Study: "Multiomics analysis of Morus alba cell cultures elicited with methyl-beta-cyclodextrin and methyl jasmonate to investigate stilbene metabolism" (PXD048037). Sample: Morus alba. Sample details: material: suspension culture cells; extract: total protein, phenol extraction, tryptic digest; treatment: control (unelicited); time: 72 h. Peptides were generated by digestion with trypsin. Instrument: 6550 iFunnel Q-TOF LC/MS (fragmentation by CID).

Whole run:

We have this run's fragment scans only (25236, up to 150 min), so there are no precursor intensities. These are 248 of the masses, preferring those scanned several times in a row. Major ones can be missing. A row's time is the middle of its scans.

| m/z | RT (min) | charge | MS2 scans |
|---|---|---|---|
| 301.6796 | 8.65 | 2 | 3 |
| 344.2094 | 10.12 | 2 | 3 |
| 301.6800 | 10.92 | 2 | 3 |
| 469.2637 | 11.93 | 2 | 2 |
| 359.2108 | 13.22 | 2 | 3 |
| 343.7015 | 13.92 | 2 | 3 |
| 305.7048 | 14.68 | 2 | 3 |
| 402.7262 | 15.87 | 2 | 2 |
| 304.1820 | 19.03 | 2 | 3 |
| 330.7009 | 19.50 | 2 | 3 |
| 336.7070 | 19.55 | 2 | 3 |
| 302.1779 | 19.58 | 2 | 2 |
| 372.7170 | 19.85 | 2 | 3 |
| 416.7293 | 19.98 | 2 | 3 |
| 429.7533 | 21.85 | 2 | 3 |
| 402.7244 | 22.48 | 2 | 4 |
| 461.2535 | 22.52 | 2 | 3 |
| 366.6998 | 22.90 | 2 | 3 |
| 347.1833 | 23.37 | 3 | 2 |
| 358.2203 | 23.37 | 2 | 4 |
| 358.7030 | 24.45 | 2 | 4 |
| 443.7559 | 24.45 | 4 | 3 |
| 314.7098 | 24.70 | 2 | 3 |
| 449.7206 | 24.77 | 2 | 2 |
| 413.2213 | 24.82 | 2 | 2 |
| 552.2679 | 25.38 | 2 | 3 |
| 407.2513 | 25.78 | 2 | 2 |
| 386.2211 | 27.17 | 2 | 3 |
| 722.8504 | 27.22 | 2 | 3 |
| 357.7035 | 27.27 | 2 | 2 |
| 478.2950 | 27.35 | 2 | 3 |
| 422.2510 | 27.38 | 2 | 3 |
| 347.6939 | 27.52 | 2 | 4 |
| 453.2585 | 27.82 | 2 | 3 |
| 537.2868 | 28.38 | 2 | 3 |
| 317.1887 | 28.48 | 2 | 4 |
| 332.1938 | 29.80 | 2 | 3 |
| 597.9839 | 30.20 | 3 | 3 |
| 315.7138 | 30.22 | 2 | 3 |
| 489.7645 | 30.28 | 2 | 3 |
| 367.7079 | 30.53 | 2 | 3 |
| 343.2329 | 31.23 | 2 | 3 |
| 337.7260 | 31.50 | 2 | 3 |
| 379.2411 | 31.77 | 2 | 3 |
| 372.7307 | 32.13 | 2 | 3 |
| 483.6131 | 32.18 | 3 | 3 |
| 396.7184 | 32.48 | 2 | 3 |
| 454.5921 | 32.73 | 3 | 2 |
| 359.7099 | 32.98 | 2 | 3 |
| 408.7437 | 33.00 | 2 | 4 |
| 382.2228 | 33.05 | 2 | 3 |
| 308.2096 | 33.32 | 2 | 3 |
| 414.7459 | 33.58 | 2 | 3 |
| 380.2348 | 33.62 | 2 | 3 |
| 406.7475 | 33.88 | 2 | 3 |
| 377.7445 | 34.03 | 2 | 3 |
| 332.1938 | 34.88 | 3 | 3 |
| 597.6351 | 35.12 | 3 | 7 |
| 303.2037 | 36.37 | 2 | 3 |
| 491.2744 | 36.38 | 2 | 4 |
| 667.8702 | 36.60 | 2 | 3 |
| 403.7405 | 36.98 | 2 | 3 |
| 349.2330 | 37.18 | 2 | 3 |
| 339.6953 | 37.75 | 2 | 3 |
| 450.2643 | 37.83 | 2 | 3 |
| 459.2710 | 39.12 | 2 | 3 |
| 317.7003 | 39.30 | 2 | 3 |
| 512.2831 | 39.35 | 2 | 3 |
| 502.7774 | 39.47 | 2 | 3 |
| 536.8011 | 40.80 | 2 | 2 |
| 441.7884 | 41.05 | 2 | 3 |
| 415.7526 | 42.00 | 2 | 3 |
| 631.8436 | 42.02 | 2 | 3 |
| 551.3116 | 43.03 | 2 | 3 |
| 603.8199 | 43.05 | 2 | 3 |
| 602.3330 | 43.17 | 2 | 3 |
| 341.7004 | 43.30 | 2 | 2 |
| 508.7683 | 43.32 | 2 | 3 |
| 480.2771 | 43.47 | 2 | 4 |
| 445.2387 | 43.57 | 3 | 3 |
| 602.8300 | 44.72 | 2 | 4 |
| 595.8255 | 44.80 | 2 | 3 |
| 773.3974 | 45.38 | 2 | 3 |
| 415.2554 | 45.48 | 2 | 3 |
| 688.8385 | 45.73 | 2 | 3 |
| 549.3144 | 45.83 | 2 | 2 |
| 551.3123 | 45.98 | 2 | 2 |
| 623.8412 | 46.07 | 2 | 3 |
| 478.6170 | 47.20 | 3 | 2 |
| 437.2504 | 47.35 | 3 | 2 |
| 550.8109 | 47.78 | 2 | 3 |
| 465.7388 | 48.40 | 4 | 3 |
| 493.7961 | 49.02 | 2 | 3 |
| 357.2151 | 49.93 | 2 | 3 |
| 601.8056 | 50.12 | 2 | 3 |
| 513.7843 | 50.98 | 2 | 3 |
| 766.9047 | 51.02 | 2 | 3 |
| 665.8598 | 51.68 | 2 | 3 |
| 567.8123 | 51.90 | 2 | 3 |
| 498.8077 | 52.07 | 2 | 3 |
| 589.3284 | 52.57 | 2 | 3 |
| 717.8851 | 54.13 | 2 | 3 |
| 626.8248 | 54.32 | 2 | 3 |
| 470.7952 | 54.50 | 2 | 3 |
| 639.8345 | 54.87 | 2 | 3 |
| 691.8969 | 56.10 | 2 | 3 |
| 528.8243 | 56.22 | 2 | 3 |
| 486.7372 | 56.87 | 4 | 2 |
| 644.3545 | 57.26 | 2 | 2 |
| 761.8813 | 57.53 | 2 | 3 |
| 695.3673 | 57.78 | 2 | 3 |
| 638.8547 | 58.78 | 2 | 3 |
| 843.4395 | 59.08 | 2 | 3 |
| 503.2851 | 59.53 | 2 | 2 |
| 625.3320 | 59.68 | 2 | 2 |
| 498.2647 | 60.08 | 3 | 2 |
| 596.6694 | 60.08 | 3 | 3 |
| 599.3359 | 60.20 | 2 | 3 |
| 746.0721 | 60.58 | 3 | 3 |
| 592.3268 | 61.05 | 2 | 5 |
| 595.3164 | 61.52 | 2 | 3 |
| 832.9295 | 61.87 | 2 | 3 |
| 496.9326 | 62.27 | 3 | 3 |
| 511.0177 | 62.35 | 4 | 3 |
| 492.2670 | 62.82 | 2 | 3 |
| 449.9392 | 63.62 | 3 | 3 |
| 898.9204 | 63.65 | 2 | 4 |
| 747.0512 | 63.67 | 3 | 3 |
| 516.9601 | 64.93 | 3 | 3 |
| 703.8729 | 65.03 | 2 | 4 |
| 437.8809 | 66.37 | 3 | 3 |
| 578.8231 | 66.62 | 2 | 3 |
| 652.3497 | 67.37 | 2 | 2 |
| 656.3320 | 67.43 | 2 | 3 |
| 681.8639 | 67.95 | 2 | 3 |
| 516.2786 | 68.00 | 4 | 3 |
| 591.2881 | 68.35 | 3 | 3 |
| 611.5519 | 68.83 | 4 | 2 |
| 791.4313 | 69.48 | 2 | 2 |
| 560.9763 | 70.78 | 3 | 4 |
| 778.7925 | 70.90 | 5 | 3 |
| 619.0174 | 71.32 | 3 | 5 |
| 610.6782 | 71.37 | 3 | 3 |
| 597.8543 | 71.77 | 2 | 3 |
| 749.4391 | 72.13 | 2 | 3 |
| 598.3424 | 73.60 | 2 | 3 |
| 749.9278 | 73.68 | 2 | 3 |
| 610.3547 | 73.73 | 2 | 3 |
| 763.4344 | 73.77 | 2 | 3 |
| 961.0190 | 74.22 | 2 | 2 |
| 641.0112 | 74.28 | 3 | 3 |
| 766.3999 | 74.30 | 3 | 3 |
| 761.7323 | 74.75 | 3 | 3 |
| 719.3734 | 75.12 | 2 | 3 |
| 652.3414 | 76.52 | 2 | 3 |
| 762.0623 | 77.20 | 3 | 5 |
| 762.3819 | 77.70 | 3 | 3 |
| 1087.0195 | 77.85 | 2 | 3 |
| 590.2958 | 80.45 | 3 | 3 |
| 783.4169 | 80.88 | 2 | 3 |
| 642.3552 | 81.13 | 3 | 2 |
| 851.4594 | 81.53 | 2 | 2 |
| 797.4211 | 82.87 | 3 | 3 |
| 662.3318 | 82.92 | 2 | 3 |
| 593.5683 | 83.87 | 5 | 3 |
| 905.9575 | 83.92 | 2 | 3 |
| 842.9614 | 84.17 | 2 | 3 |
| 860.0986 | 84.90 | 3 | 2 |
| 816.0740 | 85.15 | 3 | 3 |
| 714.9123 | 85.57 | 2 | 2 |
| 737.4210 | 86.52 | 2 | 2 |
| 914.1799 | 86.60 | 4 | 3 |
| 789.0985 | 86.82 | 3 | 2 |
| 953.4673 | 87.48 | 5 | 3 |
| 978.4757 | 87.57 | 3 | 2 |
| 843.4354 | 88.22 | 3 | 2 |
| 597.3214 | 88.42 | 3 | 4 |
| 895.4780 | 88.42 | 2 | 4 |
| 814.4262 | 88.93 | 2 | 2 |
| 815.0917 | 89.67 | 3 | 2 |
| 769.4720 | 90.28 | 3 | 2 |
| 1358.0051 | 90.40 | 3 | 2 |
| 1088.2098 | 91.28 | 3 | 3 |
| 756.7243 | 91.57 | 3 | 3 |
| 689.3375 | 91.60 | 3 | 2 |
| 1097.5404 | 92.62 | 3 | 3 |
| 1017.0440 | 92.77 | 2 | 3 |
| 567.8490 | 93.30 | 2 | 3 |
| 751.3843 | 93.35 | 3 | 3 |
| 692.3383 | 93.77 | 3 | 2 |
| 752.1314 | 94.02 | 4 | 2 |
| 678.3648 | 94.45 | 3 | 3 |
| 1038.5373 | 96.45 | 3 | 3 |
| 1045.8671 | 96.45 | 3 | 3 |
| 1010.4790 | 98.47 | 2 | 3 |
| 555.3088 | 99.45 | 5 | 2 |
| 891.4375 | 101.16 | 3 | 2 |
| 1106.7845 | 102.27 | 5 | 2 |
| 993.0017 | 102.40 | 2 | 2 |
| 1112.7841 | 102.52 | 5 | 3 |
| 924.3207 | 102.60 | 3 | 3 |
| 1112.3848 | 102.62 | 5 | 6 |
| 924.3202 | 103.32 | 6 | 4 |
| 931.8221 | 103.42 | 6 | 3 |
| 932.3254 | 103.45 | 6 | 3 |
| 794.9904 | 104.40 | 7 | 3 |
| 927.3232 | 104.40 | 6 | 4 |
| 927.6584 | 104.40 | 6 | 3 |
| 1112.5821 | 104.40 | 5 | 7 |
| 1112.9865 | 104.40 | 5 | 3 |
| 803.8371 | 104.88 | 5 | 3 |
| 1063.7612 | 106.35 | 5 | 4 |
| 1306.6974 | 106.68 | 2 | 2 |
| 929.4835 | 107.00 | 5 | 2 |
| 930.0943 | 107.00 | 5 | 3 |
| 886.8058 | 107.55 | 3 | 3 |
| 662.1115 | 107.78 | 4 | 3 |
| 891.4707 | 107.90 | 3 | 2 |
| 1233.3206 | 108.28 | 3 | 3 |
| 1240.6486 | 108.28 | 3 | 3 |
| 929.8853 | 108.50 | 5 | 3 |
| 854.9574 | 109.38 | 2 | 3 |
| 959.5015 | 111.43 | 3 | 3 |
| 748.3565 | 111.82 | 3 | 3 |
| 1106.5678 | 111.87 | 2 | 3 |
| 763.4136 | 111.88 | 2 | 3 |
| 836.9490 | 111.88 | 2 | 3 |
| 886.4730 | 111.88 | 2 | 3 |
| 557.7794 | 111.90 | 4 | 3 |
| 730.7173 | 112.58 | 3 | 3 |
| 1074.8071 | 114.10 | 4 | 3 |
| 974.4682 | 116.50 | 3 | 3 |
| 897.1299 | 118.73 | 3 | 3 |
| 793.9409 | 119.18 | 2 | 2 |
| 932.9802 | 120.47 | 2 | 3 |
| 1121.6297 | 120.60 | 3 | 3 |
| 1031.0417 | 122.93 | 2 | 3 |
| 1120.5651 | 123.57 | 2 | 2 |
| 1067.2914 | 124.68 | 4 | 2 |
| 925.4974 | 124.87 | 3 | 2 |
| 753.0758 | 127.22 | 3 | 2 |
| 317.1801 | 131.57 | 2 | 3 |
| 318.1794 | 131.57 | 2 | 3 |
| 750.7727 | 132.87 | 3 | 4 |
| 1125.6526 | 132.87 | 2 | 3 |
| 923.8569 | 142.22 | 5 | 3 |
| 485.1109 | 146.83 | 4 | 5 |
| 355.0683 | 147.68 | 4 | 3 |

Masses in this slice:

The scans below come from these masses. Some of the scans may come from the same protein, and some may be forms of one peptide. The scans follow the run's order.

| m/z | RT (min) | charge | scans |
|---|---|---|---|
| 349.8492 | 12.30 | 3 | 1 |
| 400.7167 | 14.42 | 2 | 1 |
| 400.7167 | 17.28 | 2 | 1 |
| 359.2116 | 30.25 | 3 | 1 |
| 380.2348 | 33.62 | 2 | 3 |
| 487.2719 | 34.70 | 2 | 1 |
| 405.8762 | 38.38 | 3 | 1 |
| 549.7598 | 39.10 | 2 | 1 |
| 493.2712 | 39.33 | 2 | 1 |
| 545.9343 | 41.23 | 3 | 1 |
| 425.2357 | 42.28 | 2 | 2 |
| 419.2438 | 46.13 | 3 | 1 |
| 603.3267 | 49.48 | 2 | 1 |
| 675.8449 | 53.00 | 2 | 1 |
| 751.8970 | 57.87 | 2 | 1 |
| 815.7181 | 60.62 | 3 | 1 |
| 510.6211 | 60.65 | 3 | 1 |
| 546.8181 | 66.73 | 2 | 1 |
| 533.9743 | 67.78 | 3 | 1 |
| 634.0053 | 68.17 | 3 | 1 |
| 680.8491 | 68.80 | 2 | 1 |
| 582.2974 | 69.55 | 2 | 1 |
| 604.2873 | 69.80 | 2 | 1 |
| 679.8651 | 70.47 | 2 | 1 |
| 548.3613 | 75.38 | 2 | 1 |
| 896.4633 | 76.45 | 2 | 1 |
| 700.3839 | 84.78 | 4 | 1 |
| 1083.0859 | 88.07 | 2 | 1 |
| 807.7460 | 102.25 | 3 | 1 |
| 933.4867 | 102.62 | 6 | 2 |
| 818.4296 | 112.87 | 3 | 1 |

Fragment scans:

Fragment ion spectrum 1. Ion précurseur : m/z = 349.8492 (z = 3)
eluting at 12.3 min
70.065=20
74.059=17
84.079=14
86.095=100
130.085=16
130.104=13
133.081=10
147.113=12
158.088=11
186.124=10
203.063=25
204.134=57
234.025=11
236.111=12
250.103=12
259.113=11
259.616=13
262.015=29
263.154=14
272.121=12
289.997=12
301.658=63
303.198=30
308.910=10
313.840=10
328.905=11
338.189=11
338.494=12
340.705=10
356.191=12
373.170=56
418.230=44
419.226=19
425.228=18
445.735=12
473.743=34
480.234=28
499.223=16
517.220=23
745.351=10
Best hit: TGKDDIDVGK
Match confidence: 99%
Fragment annotation: 74.059 -> y1(2+), 84.079 -> imm. K-NH3, 86.095 -> imm. L/I, 130.085 -> y1-NH3, 147.113 -> y1, 186.124 -> y2-H2O, 204.134 -> y2, 259.113 -> b5(2+), 272.121 -> int DVG, 303.198 -> y3, 373.170 -> b7(2+), 418.230 -> y4, 473.743 -> y9(2+), 499.223 -> b5-H2O, 517.220 -> b5, 745.351 -> b7

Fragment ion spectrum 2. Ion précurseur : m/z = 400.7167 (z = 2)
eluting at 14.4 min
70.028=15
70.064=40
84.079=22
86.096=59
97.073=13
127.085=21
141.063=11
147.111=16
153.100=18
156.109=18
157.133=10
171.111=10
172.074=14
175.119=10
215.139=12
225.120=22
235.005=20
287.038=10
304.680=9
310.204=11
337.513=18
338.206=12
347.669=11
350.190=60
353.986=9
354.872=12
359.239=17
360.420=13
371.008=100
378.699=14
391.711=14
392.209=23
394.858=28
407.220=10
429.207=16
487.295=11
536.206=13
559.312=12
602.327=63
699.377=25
Best hit: TPDGAALR
Match confidence: 99%
Fragment annotation: 70.064 -> imm. P, 86.096 -> imm. L/I, 171.111 -> a2, 175.119 -> y1, 350.190 -> y7(2+), 359.239 -> y3, 391.711 -> parent-H2O(2+), 392.209 -> parent-NH3(2+), 487.295 -> y5, 602.327 -> y6, 699.377 -> y7

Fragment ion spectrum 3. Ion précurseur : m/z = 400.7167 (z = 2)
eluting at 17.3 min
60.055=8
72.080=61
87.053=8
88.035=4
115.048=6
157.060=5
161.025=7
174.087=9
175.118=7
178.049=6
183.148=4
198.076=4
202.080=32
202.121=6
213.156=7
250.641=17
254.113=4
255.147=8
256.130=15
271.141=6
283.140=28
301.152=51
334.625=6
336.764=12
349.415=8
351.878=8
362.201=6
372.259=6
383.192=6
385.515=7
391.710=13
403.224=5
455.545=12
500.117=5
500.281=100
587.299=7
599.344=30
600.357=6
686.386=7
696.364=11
Best hit: NSVPLDR
Match confidence: 98%
Fragment annotation: 72.080 -> imm. V, 87.053 -> a1, 174.087 -> a2, 175.118 -> y1, 202.080 -> b2, 250.641 -> y4(2+), 283.140 -> b3-H2O, 301.152 -> b3, 391.710 -> parent-H2O(2+), 403.224 -> y3, 500.281 -> y4, 599.344 -> y5, 686.386 -> y6

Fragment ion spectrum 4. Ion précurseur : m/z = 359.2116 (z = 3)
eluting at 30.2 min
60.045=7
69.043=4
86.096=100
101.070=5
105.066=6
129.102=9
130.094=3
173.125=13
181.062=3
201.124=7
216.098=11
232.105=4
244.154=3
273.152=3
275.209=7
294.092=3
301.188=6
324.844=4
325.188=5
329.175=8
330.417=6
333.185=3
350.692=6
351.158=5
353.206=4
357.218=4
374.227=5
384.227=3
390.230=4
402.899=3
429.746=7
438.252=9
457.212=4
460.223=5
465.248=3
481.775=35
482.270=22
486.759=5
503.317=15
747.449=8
Best hit: LSQMILDKK
Match confidence: 99%
Fragment annotation: 60.045 -> imm. S, 86.096 -> imm. L/I, 101.070 -> imm. Q, 129.102 -> y1-H2O, 173.125 -> a2, 201.124 -> b2, 216.098 -> int SQ, 275.209 -> y2, 301.188 -> a3, 353.206 -> parent-H2O(3+), 374.227 -> y6(2+), 390.230 -> y3, 429.746 -> y7-NH3(2+), 438.252 -> y7(2+), 460.223 -> b4, 481.775 -> y8(2+), 503.317 -> y4, 747.449 -> y6

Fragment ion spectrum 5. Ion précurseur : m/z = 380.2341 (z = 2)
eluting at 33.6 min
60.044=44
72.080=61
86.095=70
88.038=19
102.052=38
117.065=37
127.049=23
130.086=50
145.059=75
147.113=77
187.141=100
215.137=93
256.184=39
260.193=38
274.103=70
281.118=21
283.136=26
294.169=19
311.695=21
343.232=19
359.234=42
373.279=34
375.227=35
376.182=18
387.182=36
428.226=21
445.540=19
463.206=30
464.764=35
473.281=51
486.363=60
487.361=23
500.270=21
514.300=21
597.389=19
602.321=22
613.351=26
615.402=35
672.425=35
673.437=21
Best hit: SGELLIK
Match confidence: 99%
Fragment annotation: 60.044 -> a1, 86.095 -> imm. L/I, 117.065 -> a2, 127.049 -> b2-H2O, 130.086 -> y1-NH3, 145.059 -> b2, 147.113 -> y1, 260.193 -> y2, 274.103 -> b3, 373.279 -> y3, 387.182 -> b4, 486.363 -> y4, 500.270 -> b5, 597.389 -> y5-H2O, 613.351 -> b6, 615.402 -> y5, 672.425 -> y6

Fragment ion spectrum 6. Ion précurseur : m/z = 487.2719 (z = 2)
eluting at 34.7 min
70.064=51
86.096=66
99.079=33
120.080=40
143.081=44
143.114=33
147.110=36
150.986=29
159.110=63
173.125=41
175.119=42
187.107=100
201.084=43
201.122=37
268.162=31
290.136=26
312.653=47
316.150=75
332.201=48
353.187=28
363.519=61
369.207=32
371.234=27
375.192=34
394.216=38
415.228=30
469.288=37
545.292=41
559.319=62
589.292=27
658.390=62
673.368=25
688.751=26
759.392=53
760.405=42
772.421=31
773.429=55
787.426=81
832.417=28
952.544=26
Best hit: SVEVALEAR
Match confidence: 99%
Fragment annotation: 86.096 -> imm. L/I, 159.110 -> a2, 175.119 -> y1, 187.107 -> b2, 316.150 -> b3, 375.192 -> y3, 394.216 -> y7(2+), 559.319 -> y5, 658.390 -> y6, 787.426 -> y7

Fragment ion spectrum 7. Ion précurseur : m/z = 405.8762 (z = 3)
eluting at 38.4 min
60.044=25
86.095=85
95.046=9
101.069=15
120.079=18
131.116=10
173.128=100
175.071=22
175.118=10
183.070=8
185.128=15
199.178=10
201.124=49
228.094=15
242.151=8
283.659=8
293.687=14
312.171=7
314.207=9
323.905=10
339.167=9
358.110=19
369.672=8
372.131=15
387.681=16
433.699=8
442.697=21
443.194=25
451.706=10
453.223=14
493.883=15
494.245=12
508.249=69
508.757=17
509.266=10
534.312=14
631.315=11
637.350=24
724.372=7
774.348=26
Best hit: SLLQEGEFHR
Match confidence: 90%
Fragment annotation: 60.044 -> a1, 86.095 -> imm. L/I, 101.069 -> imm. Q, 120.079 -> imm. F, 173.128 -> a2, 175.118 -> y1, 201.124 -> b2, 242.151 -> int LQ, 314.207 -> b3, 339.167 -> y8(3+), 387.681 -> y6(2+), 442.697 -> y7-H2O(2+), 443.194 -> y7-NH3(2+), 451.706 -> y7(2+), 508.249 -> y8(2+), 774.348 -> y6

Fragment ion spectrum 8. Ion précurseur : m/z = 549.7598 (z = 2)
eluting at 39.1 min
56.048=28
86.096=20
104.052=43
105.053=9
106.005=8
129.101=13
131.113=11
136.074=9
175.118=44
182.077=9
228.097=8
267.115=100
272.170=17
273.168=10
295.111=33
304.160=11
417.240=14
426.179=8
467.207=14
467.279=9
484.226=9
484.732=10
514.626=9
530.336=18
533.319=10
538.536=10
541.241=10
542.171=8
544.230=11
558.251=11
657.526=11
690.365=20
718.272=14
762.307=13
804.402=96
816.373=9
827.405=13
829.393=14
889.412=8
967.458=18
Best hit: MYNC[Carbamidomethyl]LIER
Match confidence: 99%
Fragment annotation: 86.096 -> imm. L/I, 104.052 -> imm. M, 136.074 -> imm. Y, 175.118 -> y1, 267.115 -> a2, 295.111 -> b2, 304.160 -> y2, 417.240 -> y3, 530.336 -> y4, 541.241 -> parent-NH3(2+), 690.365 -> y5, 804.402 -> y6, 967.458 -> y7

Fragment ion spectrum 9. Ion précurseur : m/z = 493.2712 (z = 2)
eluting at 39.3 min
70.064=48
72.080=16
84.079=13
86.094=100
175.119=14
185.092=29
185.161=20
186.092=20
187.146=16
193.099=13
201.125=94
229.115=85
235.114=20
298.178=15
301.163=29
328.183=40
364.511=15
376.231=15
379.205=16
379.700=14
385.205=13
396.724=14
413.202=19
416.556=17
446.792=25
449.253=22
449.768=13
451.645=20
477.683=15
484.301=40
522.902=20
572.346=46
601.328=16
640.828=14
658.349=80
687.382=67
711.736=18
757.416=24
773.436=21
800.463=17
Best hit: DLVGPELSR
Match confidence: 95%
Fragment annotation: 70.064 -> imm. P, 72.080 -> imm. V, 86.094 -> imm. L/I, 175.119 -> y1, 201.125 -> a2, 229.115 -> b2, 301.163 -> y5(2+), 328.183 -> b3, 379.205 -> y7(2+), 385.205 -> b4, 601.328 -> y5, 658.349 -> y6, 757.416 -> y7

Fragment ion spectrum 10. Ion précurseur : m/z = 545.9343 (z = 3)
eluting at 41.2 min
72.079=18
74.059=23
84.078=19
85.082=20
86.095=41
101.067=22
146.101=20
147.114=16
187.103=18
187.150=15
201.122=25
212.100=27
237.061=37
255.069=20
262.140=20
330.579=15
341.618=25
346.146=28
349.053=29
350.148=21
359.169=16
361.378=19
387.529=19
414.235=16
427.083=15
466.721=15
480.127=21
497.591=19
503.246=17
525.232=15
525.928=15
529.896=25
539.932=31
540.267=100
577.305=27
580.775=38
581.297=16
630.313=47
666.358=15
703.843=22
Best hit: GATFVIDC[Carbamidomethyl]GKPVEDK
Match confidence: 90%
Fragment annotation: 72.079 -> imm. V, 74.059 -> y1(2+), 86.095 -> imm. L/I, 147.114 -> y1, 212.100 -> b3-H2O, 262.140 -> y2, 359.169 -> b4-H2O, 466.721 -> y8(2+), 503.246 -> y13(3+), 539.932 -> parent-H2O(3+), 540.267 -> parent-NH3(3+), 580.775 -> y10(2+), 630.313 -> y11(2+), 703.843 -> y12(2+)

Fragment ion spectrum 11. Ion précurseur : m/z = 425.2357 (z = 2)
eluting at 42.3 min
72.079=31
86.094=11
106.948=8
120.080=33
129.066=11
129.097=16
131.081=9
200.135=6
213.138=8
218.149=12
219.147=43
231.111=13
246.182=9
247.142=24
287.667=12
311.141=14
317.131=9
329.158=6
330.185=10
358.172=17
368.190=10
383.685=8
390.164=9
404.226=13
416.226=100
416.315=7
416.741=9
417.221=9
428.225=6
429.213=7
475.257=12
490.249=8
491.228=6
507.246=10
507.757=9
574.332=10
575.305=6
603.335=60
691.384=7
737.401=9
Best hit: FVIDEVK
Match confidence: 60%
Alternative assignments: anything else (prob. 40%)
Fragment annotation: 72.079 -> imm. V, 86.094 -> imm. L/I, 120.080 -> imm. F, 219.147 -> a2, 246.182 -> y2, 247.142 -> b2, 475.257 -> b4, 490.249 -> y4, 603.335 -> y5

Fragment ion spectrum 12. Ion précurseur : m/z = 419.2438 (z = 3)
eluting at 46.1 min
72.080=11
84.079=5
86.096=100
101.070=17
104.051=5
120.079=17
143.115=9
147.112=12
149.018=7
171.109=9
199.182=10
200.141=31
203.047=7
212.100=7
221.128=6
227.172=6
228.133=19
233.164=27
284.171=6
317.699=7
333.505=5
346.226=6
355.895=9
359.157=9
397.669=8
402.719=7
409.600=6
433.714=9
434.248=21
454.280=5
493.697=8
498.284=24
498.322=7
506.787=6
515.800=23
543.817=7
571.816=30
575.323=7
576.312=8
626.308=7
Best hit: IFGATHAINALK
Match confidence: 90%
Fragment annotation: 86.096 -> imm. L/I, 120.079 -> imm. F, 147.112 -> y1, 200.141 -> int IN-CO, 228.133 -> int IN, 233.164 -> a2, 434.248 -> y8(2+), 498.284 -> y10(2+), 571.816 -> y11(2+)

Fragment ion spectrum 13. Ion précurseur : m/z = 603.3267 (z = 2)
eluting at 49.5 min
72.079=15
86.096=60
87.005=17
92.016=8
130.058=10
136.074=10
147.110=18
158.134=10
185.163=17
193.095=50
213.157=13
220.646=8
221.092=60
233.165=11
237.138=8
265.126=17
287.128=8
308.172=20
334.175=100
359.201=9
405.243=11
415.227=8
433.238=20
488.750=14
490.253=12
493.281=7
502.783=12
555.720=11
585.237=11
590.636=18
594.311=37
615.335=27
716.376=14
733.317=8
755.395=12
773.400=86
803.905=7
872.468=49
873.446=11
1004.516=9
Best hit: GYLVGTPEELK
Match confidence: 99%
Fragment annotation: 72.079 -> imm. V, 86.096 -> imm. L/I, 136.074 -> imm. Y, 147.110 -> y1, 185.163 -> int LV-CO, 193.095 -> a2, 213.157 -> int LV, 221.092 -> b2, 308.172 -> y5(2+), 334.175 -> b3, 415.227 -> b4-H2O, 433.238 -> b4, 493.281 -> y9(2+), 594.311 -> parent-H2O(2+), 615.335 -> y5, 716.376 -> y6, 755.395 -> y7-H2O, 773.400 -> y7, 872.468 -> y8

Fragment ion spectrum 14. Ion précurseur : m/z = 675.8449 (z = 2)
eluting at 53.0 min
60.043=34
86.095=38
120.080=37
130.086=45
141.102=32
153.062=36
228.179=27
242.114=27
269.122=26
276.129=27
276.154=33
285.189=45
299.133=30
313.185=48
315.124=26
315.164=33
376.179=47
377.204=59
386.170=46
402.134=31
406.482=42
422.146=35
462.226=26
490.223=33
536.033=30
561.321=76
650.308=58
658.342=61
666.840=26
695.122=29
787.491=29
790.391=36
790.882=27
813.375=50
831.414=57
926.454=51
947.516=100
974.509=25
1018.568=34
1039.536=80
Best hit: GSSTAC[Carbamidomethyl]IIALTEK
Match confidence: 90%
Fragment annotation: 86.095 -> imm. L/I, 130.086 -> y1-NH3, 276.154 -> y2, 315.124 -> b4-H2O, 377.204 -> y3, 386.170 -> b5-H2O, 561.321 -> y5, 666.840 -> parent-H2O(2+), 787.491 -> y7, 790.391 -> b8, 947.516 -> y8, 974.509 -> b10, 1018.568 -> y9

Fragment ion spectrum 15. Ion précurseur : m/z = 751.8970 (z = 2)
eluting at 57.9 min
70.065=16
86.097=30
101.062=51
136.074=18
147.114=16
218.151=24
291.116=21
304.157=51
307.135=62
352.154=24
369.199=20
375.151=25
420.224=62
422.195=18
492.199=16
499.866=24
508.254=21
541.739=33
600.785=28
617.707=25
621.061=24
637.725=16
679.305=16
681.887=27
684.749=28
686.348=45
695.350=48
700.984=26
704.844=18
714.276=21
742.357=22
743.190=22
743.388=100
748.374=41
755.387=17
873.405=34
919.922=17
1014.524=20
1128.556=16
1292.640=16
Best hit: IPGTSADLQISLC[Carbamidomethyl]K
Match confidence: 90%
Fragment annotation: 70.065 -> imm. P, 86.097 -> imm. L/I, 147.114 -> y1, 375.151 -> int TSAD, 420.224 -> y3, 686.348 -> y13-H2O(2+), 695.350 -> y13(2+), 755.387 -> b8, 1292.640 -> y12

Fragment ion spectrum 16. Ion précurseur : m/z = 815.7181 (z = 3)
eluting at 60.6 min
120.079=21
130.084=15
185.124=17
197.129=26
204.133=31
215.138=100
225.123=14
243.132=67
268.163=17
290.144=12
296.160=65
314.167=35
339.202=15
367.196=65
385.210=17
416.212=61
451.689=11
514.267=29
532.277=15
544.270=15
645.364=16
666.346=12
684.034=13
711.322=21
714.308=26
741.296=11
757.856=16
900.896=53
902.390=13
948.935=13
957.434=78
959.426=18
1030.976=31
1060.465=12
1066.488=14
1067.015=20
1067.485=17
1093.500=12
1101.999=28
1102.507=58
Best hit: EIAAFLGQTSHETTGGWDGAPDGK
Match confidence: 99%
Fragment annotation: 120.079 -> imm. F, 130.084 -> y1-NH3, 204.133 -> y2, 215.138 -> a2, 225.123 -> b2-H2O, 243.132 -> b2, 296.160 -> b3-H2O, 314.167 -> b3, 367.196 -> b4-H2O, 385.210 -> b4, 416.212 -> y4, 514.267 -> b5-H2O, 532.277 -> b5, 544.270 -> y6, 645.364 -> b6, 711.322 -> y21(3+), 714.308 -> y14(2+), 900.896 -> y18(2+), 902.390 -> y9, 948.935 -> y19-NH3(2+), 957.434 -> y19(2+), 959.426 -> y10, 1030.976 -> y20(2+), 1060.465 -> y11, 1066.488 -> y21(2+), 1093.500 -> y22-NH3(2+), 1101.999 -> y22(2+), 1102.507 -> y22(2+) 13C

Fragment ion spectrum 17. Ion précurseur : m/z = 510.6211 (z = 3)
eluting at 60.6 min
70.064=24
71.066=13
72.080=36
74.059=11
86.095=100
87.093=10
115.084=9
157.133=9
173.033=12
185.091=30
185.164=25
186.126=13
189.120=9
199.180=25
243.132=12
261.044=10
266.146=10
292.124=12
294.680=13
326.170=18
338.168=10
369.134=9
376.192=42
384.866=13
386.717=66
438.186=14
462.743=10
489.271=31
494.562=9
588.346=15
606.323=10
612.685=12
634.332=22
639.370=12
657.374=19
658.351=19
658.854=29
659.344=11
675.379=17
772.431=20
Best hit: LIETLSTPSVLSNR
Match confidence: 90%
Fragment annotation: 70.064 -> imm. P, 72.080 -> imm. V, 74.059 -> imm. T, 86.095 -> imm. L/I, 185.091 -> int PS, 199.180 -> a2, 243.132 -> int IE, 294.680 -> y5(2+), 376.192 -> y3, 386.717 -> y7(2+), 489.271 -> y4, 588.346 -> y5, 639.370 -> b6-H2O, 657.374 -> b6, 658.351 -> y6-NH3, 675.379 -> y6, 772.431 -> y7

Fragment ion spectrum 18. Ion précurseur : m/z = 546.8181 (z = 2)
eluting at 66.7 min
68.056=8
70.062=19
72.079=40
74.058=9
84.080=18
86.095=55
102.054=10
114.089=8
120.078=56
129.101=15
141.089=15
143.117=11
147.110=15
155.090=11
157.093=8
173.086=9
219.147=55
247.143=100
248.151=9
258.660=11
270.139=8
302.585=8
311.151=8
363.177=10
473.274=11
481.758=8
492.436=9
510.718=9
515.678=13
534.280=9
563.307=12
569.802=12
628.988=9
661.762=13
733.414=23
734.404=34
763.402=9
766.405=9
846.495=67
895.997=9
Best hit: FVIGILSSEK
Match confidence: 90%
Fragment annotation: 72.079 -> imm. V, 84.080 -> imm. K-NH3, 86.095 -> imm. L/I, 102.054 -> imm. E, 120.078 -> imm. F, 147.110 -> y1, 219.147 -> a2, 247.143 -> b2, 563.307 -> y5, 733.414 -> y7, 846.495 -> y8

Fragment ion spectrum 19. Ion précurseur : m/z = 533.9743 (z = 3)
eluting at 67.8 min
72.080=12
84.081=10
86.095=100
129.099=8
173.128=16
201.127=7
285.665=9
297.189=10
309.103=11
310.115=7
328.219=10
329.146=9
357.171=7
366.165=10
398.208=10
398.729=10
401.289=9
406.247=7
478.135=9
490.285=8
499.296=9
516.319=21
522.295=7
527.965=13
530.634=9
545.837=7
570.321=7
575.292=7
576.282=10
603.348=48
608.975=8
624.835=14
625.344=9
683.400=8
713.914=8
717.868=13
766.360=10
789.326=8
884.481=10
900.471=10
Best hit: IKEQAISNLSDLLR
Match confidence: 99%
Fragment annotation: 84.081 -> imm. K-NH3, 86.095 -> imm. L/I, 285.665 -> b5(2+), 329.146 -> int EQA, 401.289 -> y3, 490.285 -> b9-H2O(2+), 499.296 -> b4, 516.319 -> y4, 527.965 -> parent-H2O(3+), 570.321 -> b5, 603.348 -> y5, 683.400 -> b6, 884.481 -> b8, 900.471 -> y8-NH3

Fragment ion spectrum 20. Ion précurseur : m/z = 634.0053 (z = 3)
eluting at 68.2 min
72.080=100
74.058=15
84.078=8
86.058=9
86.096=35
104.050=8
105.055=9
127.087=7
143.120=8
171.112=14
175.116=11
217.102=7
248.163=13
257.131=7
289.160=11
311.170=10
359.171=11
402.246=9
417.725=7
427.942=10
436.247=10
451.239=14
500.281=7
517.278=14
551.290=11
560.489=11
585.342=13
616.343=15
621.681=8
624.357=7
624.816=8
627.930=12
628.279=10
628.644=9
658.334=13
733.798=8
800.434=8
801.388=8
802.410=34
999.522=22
Best hit: AVMIGLSQAGAVGEVDINR
Match confidence: 99%
Fragment annotation: 72.080 -> imm. V, 86.096 -> imm. L/I, 104.050 -> imm. M, 143.120 -> a2, 171.112 -> b2, 175.116 -> y1, 289.160 -> y2, 402.246 -> y3, 451.239 -> y8(2+), 517.278 -> y4, 585.342 -> b6, 616.343 -> y5, 658.334 -> y13(2+), 800.434 -> b8, 802.410 -> y7, 999.522 -> b11

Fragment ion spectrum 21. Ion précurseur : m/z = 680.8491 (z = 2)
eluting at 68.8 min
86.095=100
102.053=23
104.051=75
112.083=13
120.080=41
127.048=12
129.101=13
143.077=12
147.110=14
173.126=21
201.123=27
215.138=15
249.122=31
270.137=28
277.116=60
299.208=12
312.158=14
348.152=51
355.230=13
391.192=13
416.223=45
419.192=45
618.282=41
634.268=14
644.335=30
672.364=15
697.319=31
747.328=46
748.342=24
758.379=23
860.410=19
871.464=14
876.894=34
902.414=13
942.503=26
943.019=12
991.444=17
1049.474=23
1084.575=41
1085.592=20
Best hit: FEAAALNPVDWK
Match confidence: 99%
Fragment annotation: 86.095 -> imm. L/I, 102.053 -> imm. E, 120.080 -> imm. F, 129.101 -> y1-H2O, 249.122 -> a2, 277.116 -> b2, 348.152 -> b3, 419.192 -> b4, 644.335 -> y5, 758.379 -> y6, 871.464 -> y7, 942.503 -> y8, 1084.575 -> y10

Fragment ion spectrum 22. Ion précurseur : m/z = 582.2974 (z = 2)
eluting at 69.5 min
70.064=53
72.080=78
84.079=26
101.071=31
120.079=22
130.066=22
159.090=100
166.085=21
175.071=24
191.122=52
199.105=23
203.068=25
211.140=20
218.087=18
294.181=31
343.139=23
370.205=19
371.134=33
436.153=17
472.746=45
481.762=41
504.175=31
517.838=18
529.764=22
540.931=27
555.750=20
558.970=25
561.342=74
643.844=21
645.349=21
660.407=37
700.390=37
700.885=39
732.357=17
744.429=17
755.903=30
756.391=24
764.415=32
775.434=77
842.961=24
Best hit: DSWDVPAVFK
Match confidence: 90%
Fragment annotation: 70.064 -> imm. P, 72.080 -> imm. V, 120.079 -> imm. F, 159.090 -> imm. W, 175.071 -> a2, 203.068 -> b2, 294.181 -> y2, 371.134 -> b3-H2O, 472.746 -> y8-NH3(2+), 504.175 -> b4, 561.342 -> y5, 660.407 -> y6, 775.434 -> y7

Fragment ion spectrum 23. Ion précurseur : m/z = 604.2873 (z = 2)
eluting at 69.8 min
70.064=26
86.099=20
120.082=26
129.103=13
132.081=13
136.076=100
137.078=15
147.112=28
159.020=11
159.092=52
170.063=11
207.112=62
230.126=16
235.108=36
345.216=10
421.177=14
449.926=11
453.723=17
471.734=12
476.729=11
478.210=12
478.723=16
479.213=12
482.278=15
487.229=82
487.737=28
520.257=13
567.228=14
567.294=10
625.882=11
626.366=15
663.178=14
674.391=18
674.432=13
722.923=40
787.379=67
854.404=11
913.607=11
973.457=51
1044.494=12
Best hit: YAWGYC[Carbamidomethyl]FIK
Match confidence: 99%
Fragment annotation: 120.082 -> imm. F, 129.103 -> y1-H2O, 136.076 -> imm. Y, 137.078 -> imm. Y 13C, 147.112 -> y1, 159.092 -> imm. W, 207.112 -> a2, 235.108 -> b2, 478.210 -> b4, 478.723 -> y7-NH3(2+), 487.229 -> y7(2+), 567.294 -> y4, 787.379 -> y6, 973.457 -> y7, 1044.494 -> y8

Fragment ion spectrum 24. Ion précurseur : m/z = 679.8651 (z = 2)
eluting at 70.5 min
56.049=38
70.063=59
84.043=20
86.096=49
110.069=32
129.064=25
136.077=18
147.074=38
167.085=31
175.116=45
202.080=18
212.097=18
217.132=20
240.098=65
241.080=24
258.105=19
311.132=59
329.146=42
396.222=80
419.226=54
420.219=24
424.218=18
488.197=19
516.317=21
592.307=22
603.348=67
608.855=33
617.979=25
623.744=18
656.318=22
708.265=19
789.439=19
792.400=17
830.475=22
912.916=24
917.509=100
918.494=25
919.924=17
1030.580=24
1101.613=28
Compared with scan 19, this peptide measures about 241.19 Da lighter. Shared peaks include scan 19's y4 and y5. Shifted by that mass: that scan's b4 to 258.105 (b2 here).
Best hit: EQAISNLSDLLR
Match confidence: 99%
Fragment annotation: 86.096 -> imm. L/I, 175.116 -> y1, 240.098 -> b2-H2O, 241.080 -> b2-NH3, 258.105 -> b2, 311.132 -> b3-H2O, 329.146 -> b3, 424.218 -> b4-H2O, 516.317 -> y4, 603.348 -> y5, 830.475 -> y7, 917.509 -> y8, 1030.580 -> y9, 1101.613 -> y10

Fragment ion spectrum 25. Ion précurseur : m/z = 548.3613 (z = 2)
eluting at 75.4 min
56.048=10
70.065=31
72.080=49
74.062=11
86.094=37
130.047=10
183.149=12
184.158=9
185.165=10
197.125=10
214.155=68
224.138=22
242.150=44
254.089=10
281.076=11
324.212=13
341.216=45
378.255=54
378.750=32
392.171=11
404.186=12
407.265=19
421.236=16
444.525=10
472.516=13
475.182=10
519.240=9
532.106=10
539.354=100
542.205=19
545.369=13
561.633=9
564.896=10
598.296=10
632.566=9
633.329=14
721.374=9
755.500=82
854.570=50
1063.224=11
Best hit: QLVPLLTIAK
Match confidence: 90%
Fragment annotation: 70.065 -> imm. P, 72.080 -> imm. V, 86.094 -> imm. L/I, 214.155 -> a2, 224.138 -> b2-H2O, 242.150 -> b2, 341.216 -> b3, 378.255 -> y7(2+), 539.354 -> parent-H2O(2+), 545.369 -> y5, 755.500 -> y7, 854.570 -> y8

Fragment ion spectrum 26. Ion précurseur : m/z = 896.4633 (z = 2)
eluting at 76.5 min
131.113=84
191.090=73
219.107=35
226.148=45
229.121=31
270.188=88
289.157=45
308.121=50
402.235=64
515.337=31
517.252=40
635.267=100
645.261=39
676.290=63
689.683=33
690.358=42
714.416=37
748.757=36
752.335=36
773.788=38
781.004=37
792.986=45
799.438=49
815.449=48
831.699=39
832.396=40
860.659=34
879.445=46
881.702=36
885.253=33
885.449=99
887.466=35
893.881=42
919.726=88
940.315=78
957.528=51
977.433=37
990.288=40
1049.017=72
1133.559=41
Best hit: LRPTLFDVFGEDASPK
Match confidence: 60%
Alternative assignments: anything else (prob. 40%)
Fragment annotation: 270.188 -> b2, 402.235 -> y4, 517.252 -> y5, 832.396 -> y8-H2O, 887.466 -> parent-H2O(2+)

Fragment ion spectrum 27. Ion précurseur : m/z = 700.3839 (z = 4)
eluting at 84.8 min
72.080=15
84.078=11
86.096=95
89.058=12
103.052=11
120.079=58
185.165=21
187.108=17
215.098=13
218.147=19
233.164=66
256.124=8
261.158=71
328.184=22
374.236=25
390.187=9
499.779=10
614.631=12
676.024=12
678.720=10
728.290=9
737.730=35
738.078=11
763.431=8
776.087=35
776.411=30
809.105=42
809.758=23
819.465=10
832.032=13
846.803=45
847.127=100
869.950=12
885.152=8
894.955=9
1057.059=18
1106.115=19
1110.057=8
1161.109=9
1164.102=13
Best hit: FILVDVSEEEIELRKPELGIVGDAK
Match confidence: 90%
Fragment annotation: 72.080 -> imm. V, 86.096 -> imm. L/I, 120.079 -> imm. F, 187.108 -> int VS, 218.147 -> y2, 233.164 -> a2, 261.158 -> b2, 328.184 -> int LVD, 374.236 -> b3, 499.779 -> y10(2+), 737.730 -> y20(3+), 776.087 -> y21(3+), 809.105 -> y22(3+), 846.803 -> y23(3+), 1106.115 -> y20(2+)

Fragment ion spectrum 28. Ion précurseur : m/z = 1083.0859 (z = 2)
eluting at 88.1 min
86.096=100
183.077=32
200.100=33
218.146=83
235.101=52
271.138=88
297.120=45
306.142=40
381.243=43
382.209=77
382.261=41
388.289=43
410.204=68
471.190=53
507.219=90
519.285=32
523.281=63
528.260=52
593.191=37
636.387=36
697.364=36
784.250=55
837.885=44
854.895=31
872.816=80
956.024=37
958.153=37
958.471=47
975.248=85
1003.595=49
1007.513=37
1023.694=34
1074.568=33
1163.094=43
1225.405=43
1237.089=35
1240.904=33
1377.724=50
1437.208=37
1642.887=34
Best hit: [Gln->pyro-Glu]-QANILITAASGGVGHYAVQLAK
Match confidence: 60%
Alternative assignments: anything else (prob. 40%)
Fragment annotation: 86.096 -> imm. L/I, 183.077 -> b2, 218.146 -> y2, 271.138 -> int GGVG, 297.120 -> b3, 382.209 -> a4, 410.204 -> b4, 523.281 -> b5, 1074.568 -> parent-NH3(2+), 1642.887 -> y17

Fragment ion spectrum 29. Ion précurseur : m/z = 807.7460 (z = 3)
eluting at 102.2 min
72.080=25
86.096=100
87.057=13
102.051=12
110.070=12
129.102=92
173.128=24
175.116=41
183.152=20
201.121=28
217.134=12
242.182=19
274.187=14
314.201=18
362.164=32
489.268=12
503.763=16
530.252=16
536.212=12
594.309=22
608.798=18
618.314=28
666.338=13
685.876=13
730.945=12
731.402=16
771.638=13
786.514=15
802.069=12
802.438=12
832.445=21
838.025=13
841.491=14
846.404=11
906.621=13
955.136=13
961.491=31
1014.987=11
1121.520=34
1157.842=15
Best hit: SILKPGMLMTDLC[Carbamidomethyl]ETLENTVR
Match confidence: 90%
Fragment annotation: 72.080 -> imm. V, 86.096 -> imm. L/I, 173.128 -> a2, 175.116 -> y1, 201.121 -> b2, 274.187 -> y2, 594.309 -> b11(2+), 608.798 -> y10-H2O(2+), 618.314 -> y5, 731.402 -> y6, 802.069 -> parent-NH3(3+), 832.445 -> y7, 961.491 -> y8, 1014.987 -> b18-H2O(2+), 1121.520 -> y9

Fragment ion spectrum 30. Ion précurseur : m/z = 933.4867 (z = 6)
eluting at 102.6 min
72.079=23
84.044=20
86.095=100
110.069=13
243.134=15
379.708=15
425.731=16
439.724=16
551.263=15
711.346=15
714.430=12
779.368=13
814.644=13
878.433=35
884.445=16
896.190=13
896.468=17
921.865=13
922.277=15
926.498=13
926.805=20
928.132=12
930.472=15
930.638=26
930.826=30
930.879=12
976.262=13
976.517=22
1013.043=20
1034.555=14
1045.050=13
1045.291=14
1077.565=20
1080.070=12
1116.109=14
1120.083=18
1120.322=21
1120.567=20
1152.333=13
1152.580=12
Best hit: unassigned

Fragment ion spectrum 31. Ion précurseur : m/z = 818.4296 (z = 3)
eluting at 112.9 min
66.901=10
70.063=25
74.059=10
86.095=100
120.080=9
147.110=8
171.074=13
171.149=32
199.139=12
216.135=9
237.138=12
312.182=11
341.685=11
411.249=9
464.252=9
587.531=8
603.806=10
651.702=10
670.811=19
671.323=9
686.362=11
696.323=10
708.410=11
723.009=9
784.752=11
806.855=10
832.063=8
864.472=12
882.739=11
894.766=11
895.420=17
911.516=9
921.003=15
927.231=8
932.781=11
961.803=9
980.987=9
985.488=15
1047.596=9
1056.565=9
Best hit: no peptide assigned

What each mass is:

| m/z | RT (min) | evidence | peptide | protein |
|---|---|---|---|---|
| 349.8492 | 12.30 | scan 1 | TGKDDIDVGK | Peptidase C14 caspase domain-containing protein (W9QR00) |
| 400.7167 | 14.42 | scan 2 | TPDGAALR | Putative quinone-oxidoreductase-like protein (W9RLQ1) |
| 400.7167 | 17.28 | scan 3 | NSVPLDR | Annexin (W9QYY2) |
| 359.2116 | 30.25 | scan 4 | LSQMILDKK | 26S proteasome non-ATPase regulatory subunit 11 (W9SB87) |
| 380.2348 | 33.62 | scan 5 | SGELLIK | Succinate-semialdehyde dehydrogenase (Acetylating) (W9RCD5) |
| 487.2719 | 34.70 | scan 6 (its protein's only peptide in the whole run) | SVEVALEAR | Homocysteine S-methyltransferase 2 (W9RIE0) (rests on one peptide) |
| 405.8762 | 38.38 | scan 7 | SLLQEGEFHR | ferroxidase (W9R035) |
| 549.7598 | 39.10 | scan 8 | MYNC[Carbamidomethyl]LIER | Peptidase C14 caspase domain-containing protein (W9QR00) |
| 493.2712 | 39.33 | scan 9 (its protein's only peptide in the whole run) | DLVGPELSR | UDP-glucose 4-epimerase (W9SZ80) (rests on one peptide) |
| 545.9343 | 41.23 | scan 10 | GATFVIDC[Carbamidomethyl]GKPVEDK | Large ribosomal subunit protein eL22 (W9S4M4) |
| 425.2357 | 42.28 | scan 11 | FVIDEVK (uncertain) | Molybdopterin synthase catalytic subunit (W9R915), if the peptide is right |
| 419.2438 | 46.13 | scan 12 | IFGATHAINALK | Succinate-semialdehyde dehydrogenase (Acetylating) (W9RCD5) |
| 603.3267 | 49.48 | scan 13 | GYLVGTPEELK | 2-hydroxyacyl-CoA lyase (W9S901) |
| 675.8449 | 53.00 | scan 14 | GSSTAC[Carbamidomethyl]IIALTEK | Protein phosphatase (W9RJ97) |
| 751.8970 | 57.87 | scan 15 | IPGTSADLQISLC[Carbamidomethyl]K | 26S proteasome non-ATPase regulatory subunit 11 (W9SB87) |
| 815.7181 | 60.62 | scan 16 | EIAAFLGQTSHETTGGWDGAPDGK | a variant or close relative of Endochitinase 1 (W9RW85) |
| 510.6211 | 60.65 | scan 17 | LIETLSTPSVLSNR | WPP domain-containing protein (W9S572) |
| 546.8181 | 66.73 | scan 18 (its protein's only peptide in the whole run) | FVIGILSSEK | Histone deacetylase HDT1 (W9RRE3) (rests on one peptide) |
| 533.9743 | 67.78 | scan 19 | IKEQAISNLSDLLR | 26S proteasome non-ATPase regulatory subunit 11 (W9SB87) |
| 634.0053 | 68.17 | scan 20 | AVMIGLSQAGAVGEVDINR | Succinate-semialdehyde dehydrogenase (Acetylating) (W9RCD5) |
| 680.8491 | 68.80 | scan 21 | FEAAALNPVDWK | Putative quinone-oxidoreductase-like protein (W9RLQ1) |
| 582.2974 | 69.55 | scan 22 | DSWDVPAVFK | phosphoribosylformylglycinamidine cyclo-ligase (W9R3S0) |
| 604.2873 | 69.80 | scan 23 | YAWGYC[Carbamidomethyl]FIK | Endochitinase 1 (W9RW85) |
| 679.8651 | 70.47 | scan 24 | EQAISNLSDLLR | 26S proteasome non-ATPase regulatory subunit 11 (W9SB87) |
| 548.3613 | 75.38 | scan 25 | QLVPLLTIAK | Putative quinone-oxidoreductase-like protein (W9RLQ1) |
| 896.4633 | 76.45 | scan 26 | LRPTLFDVFGEDASPK (uncertain) | Peptidase C14 caspase domain-containing protein (W9QR00), if the peptide is right |
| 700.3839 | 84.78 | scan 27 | FILVDVSEEEIELRKPELGIVGDAK | 2-hydroxyacyl-CoA lyase (W9S901) |
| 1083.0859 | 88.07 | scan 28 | [Gln->pyro-Glu]-QANILITAASGGVGHYAVQLAK (uncertain) | Putative quinone-oxidoreductase-like protein (W9RLQ1), if the peptide is right |
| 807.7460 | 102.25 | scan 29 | SILKPGMLMTDLC[Carbamidomethyl]ETLENTVR | Methionine aminopeptidase 2 (W9QVB3) |
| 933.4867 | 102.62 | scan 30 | not assigned | - |
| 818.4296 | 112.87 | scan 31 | not assigned | - |

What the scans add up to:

- Scans 1 and 8: 2 peptides of Peptidase C14 caspase domain-containing protein (L484_019225, W9QR00, Morus notabilis). These scans cover residues 29-36 and 245-254 of its 432 residues. Scan 26 may belong here too.
- Scans 2, 21 and 25: 3 peptides of Putative quinone-oxidoreductase-like protein (L484_015814, W9RLQ1, Morus notabilis). These scans cover residues 45-56, 214-221 and 277-286 of its 335 residues. Scan 28 may belong here too.
- Scans 4, 15, 19 and 24: 4 peptides of 26S proteasome non-ATPase regulatory subunit 11 (L484_020511, W9SB87, Morus notabilis). These scans cover residues 47-60, 101-114 and 367-375 of its 425 residues.
- Scans 5, 12 and 20: 3 peptides of Succinate-semialdehyde dehydrogenase (Acetylating) (L484_013106, W9RCD5, Morus notabilis). These scans cover residues 114-120, 322-333 and 375-393 of its 461 residues.
- Scans 13 and 27: 2 peptides of 2-hydroxyacyl-CoA lyase (L484_027106, W9S901, Morus notabilis). These scans cover residues 305-329 and 529-539 of its 573 residues.
- Scans 16 and 23: 2 peptides of Endochitinase 1 (L484_014360, W9RW85, Morus notabilis) or of its close relatives.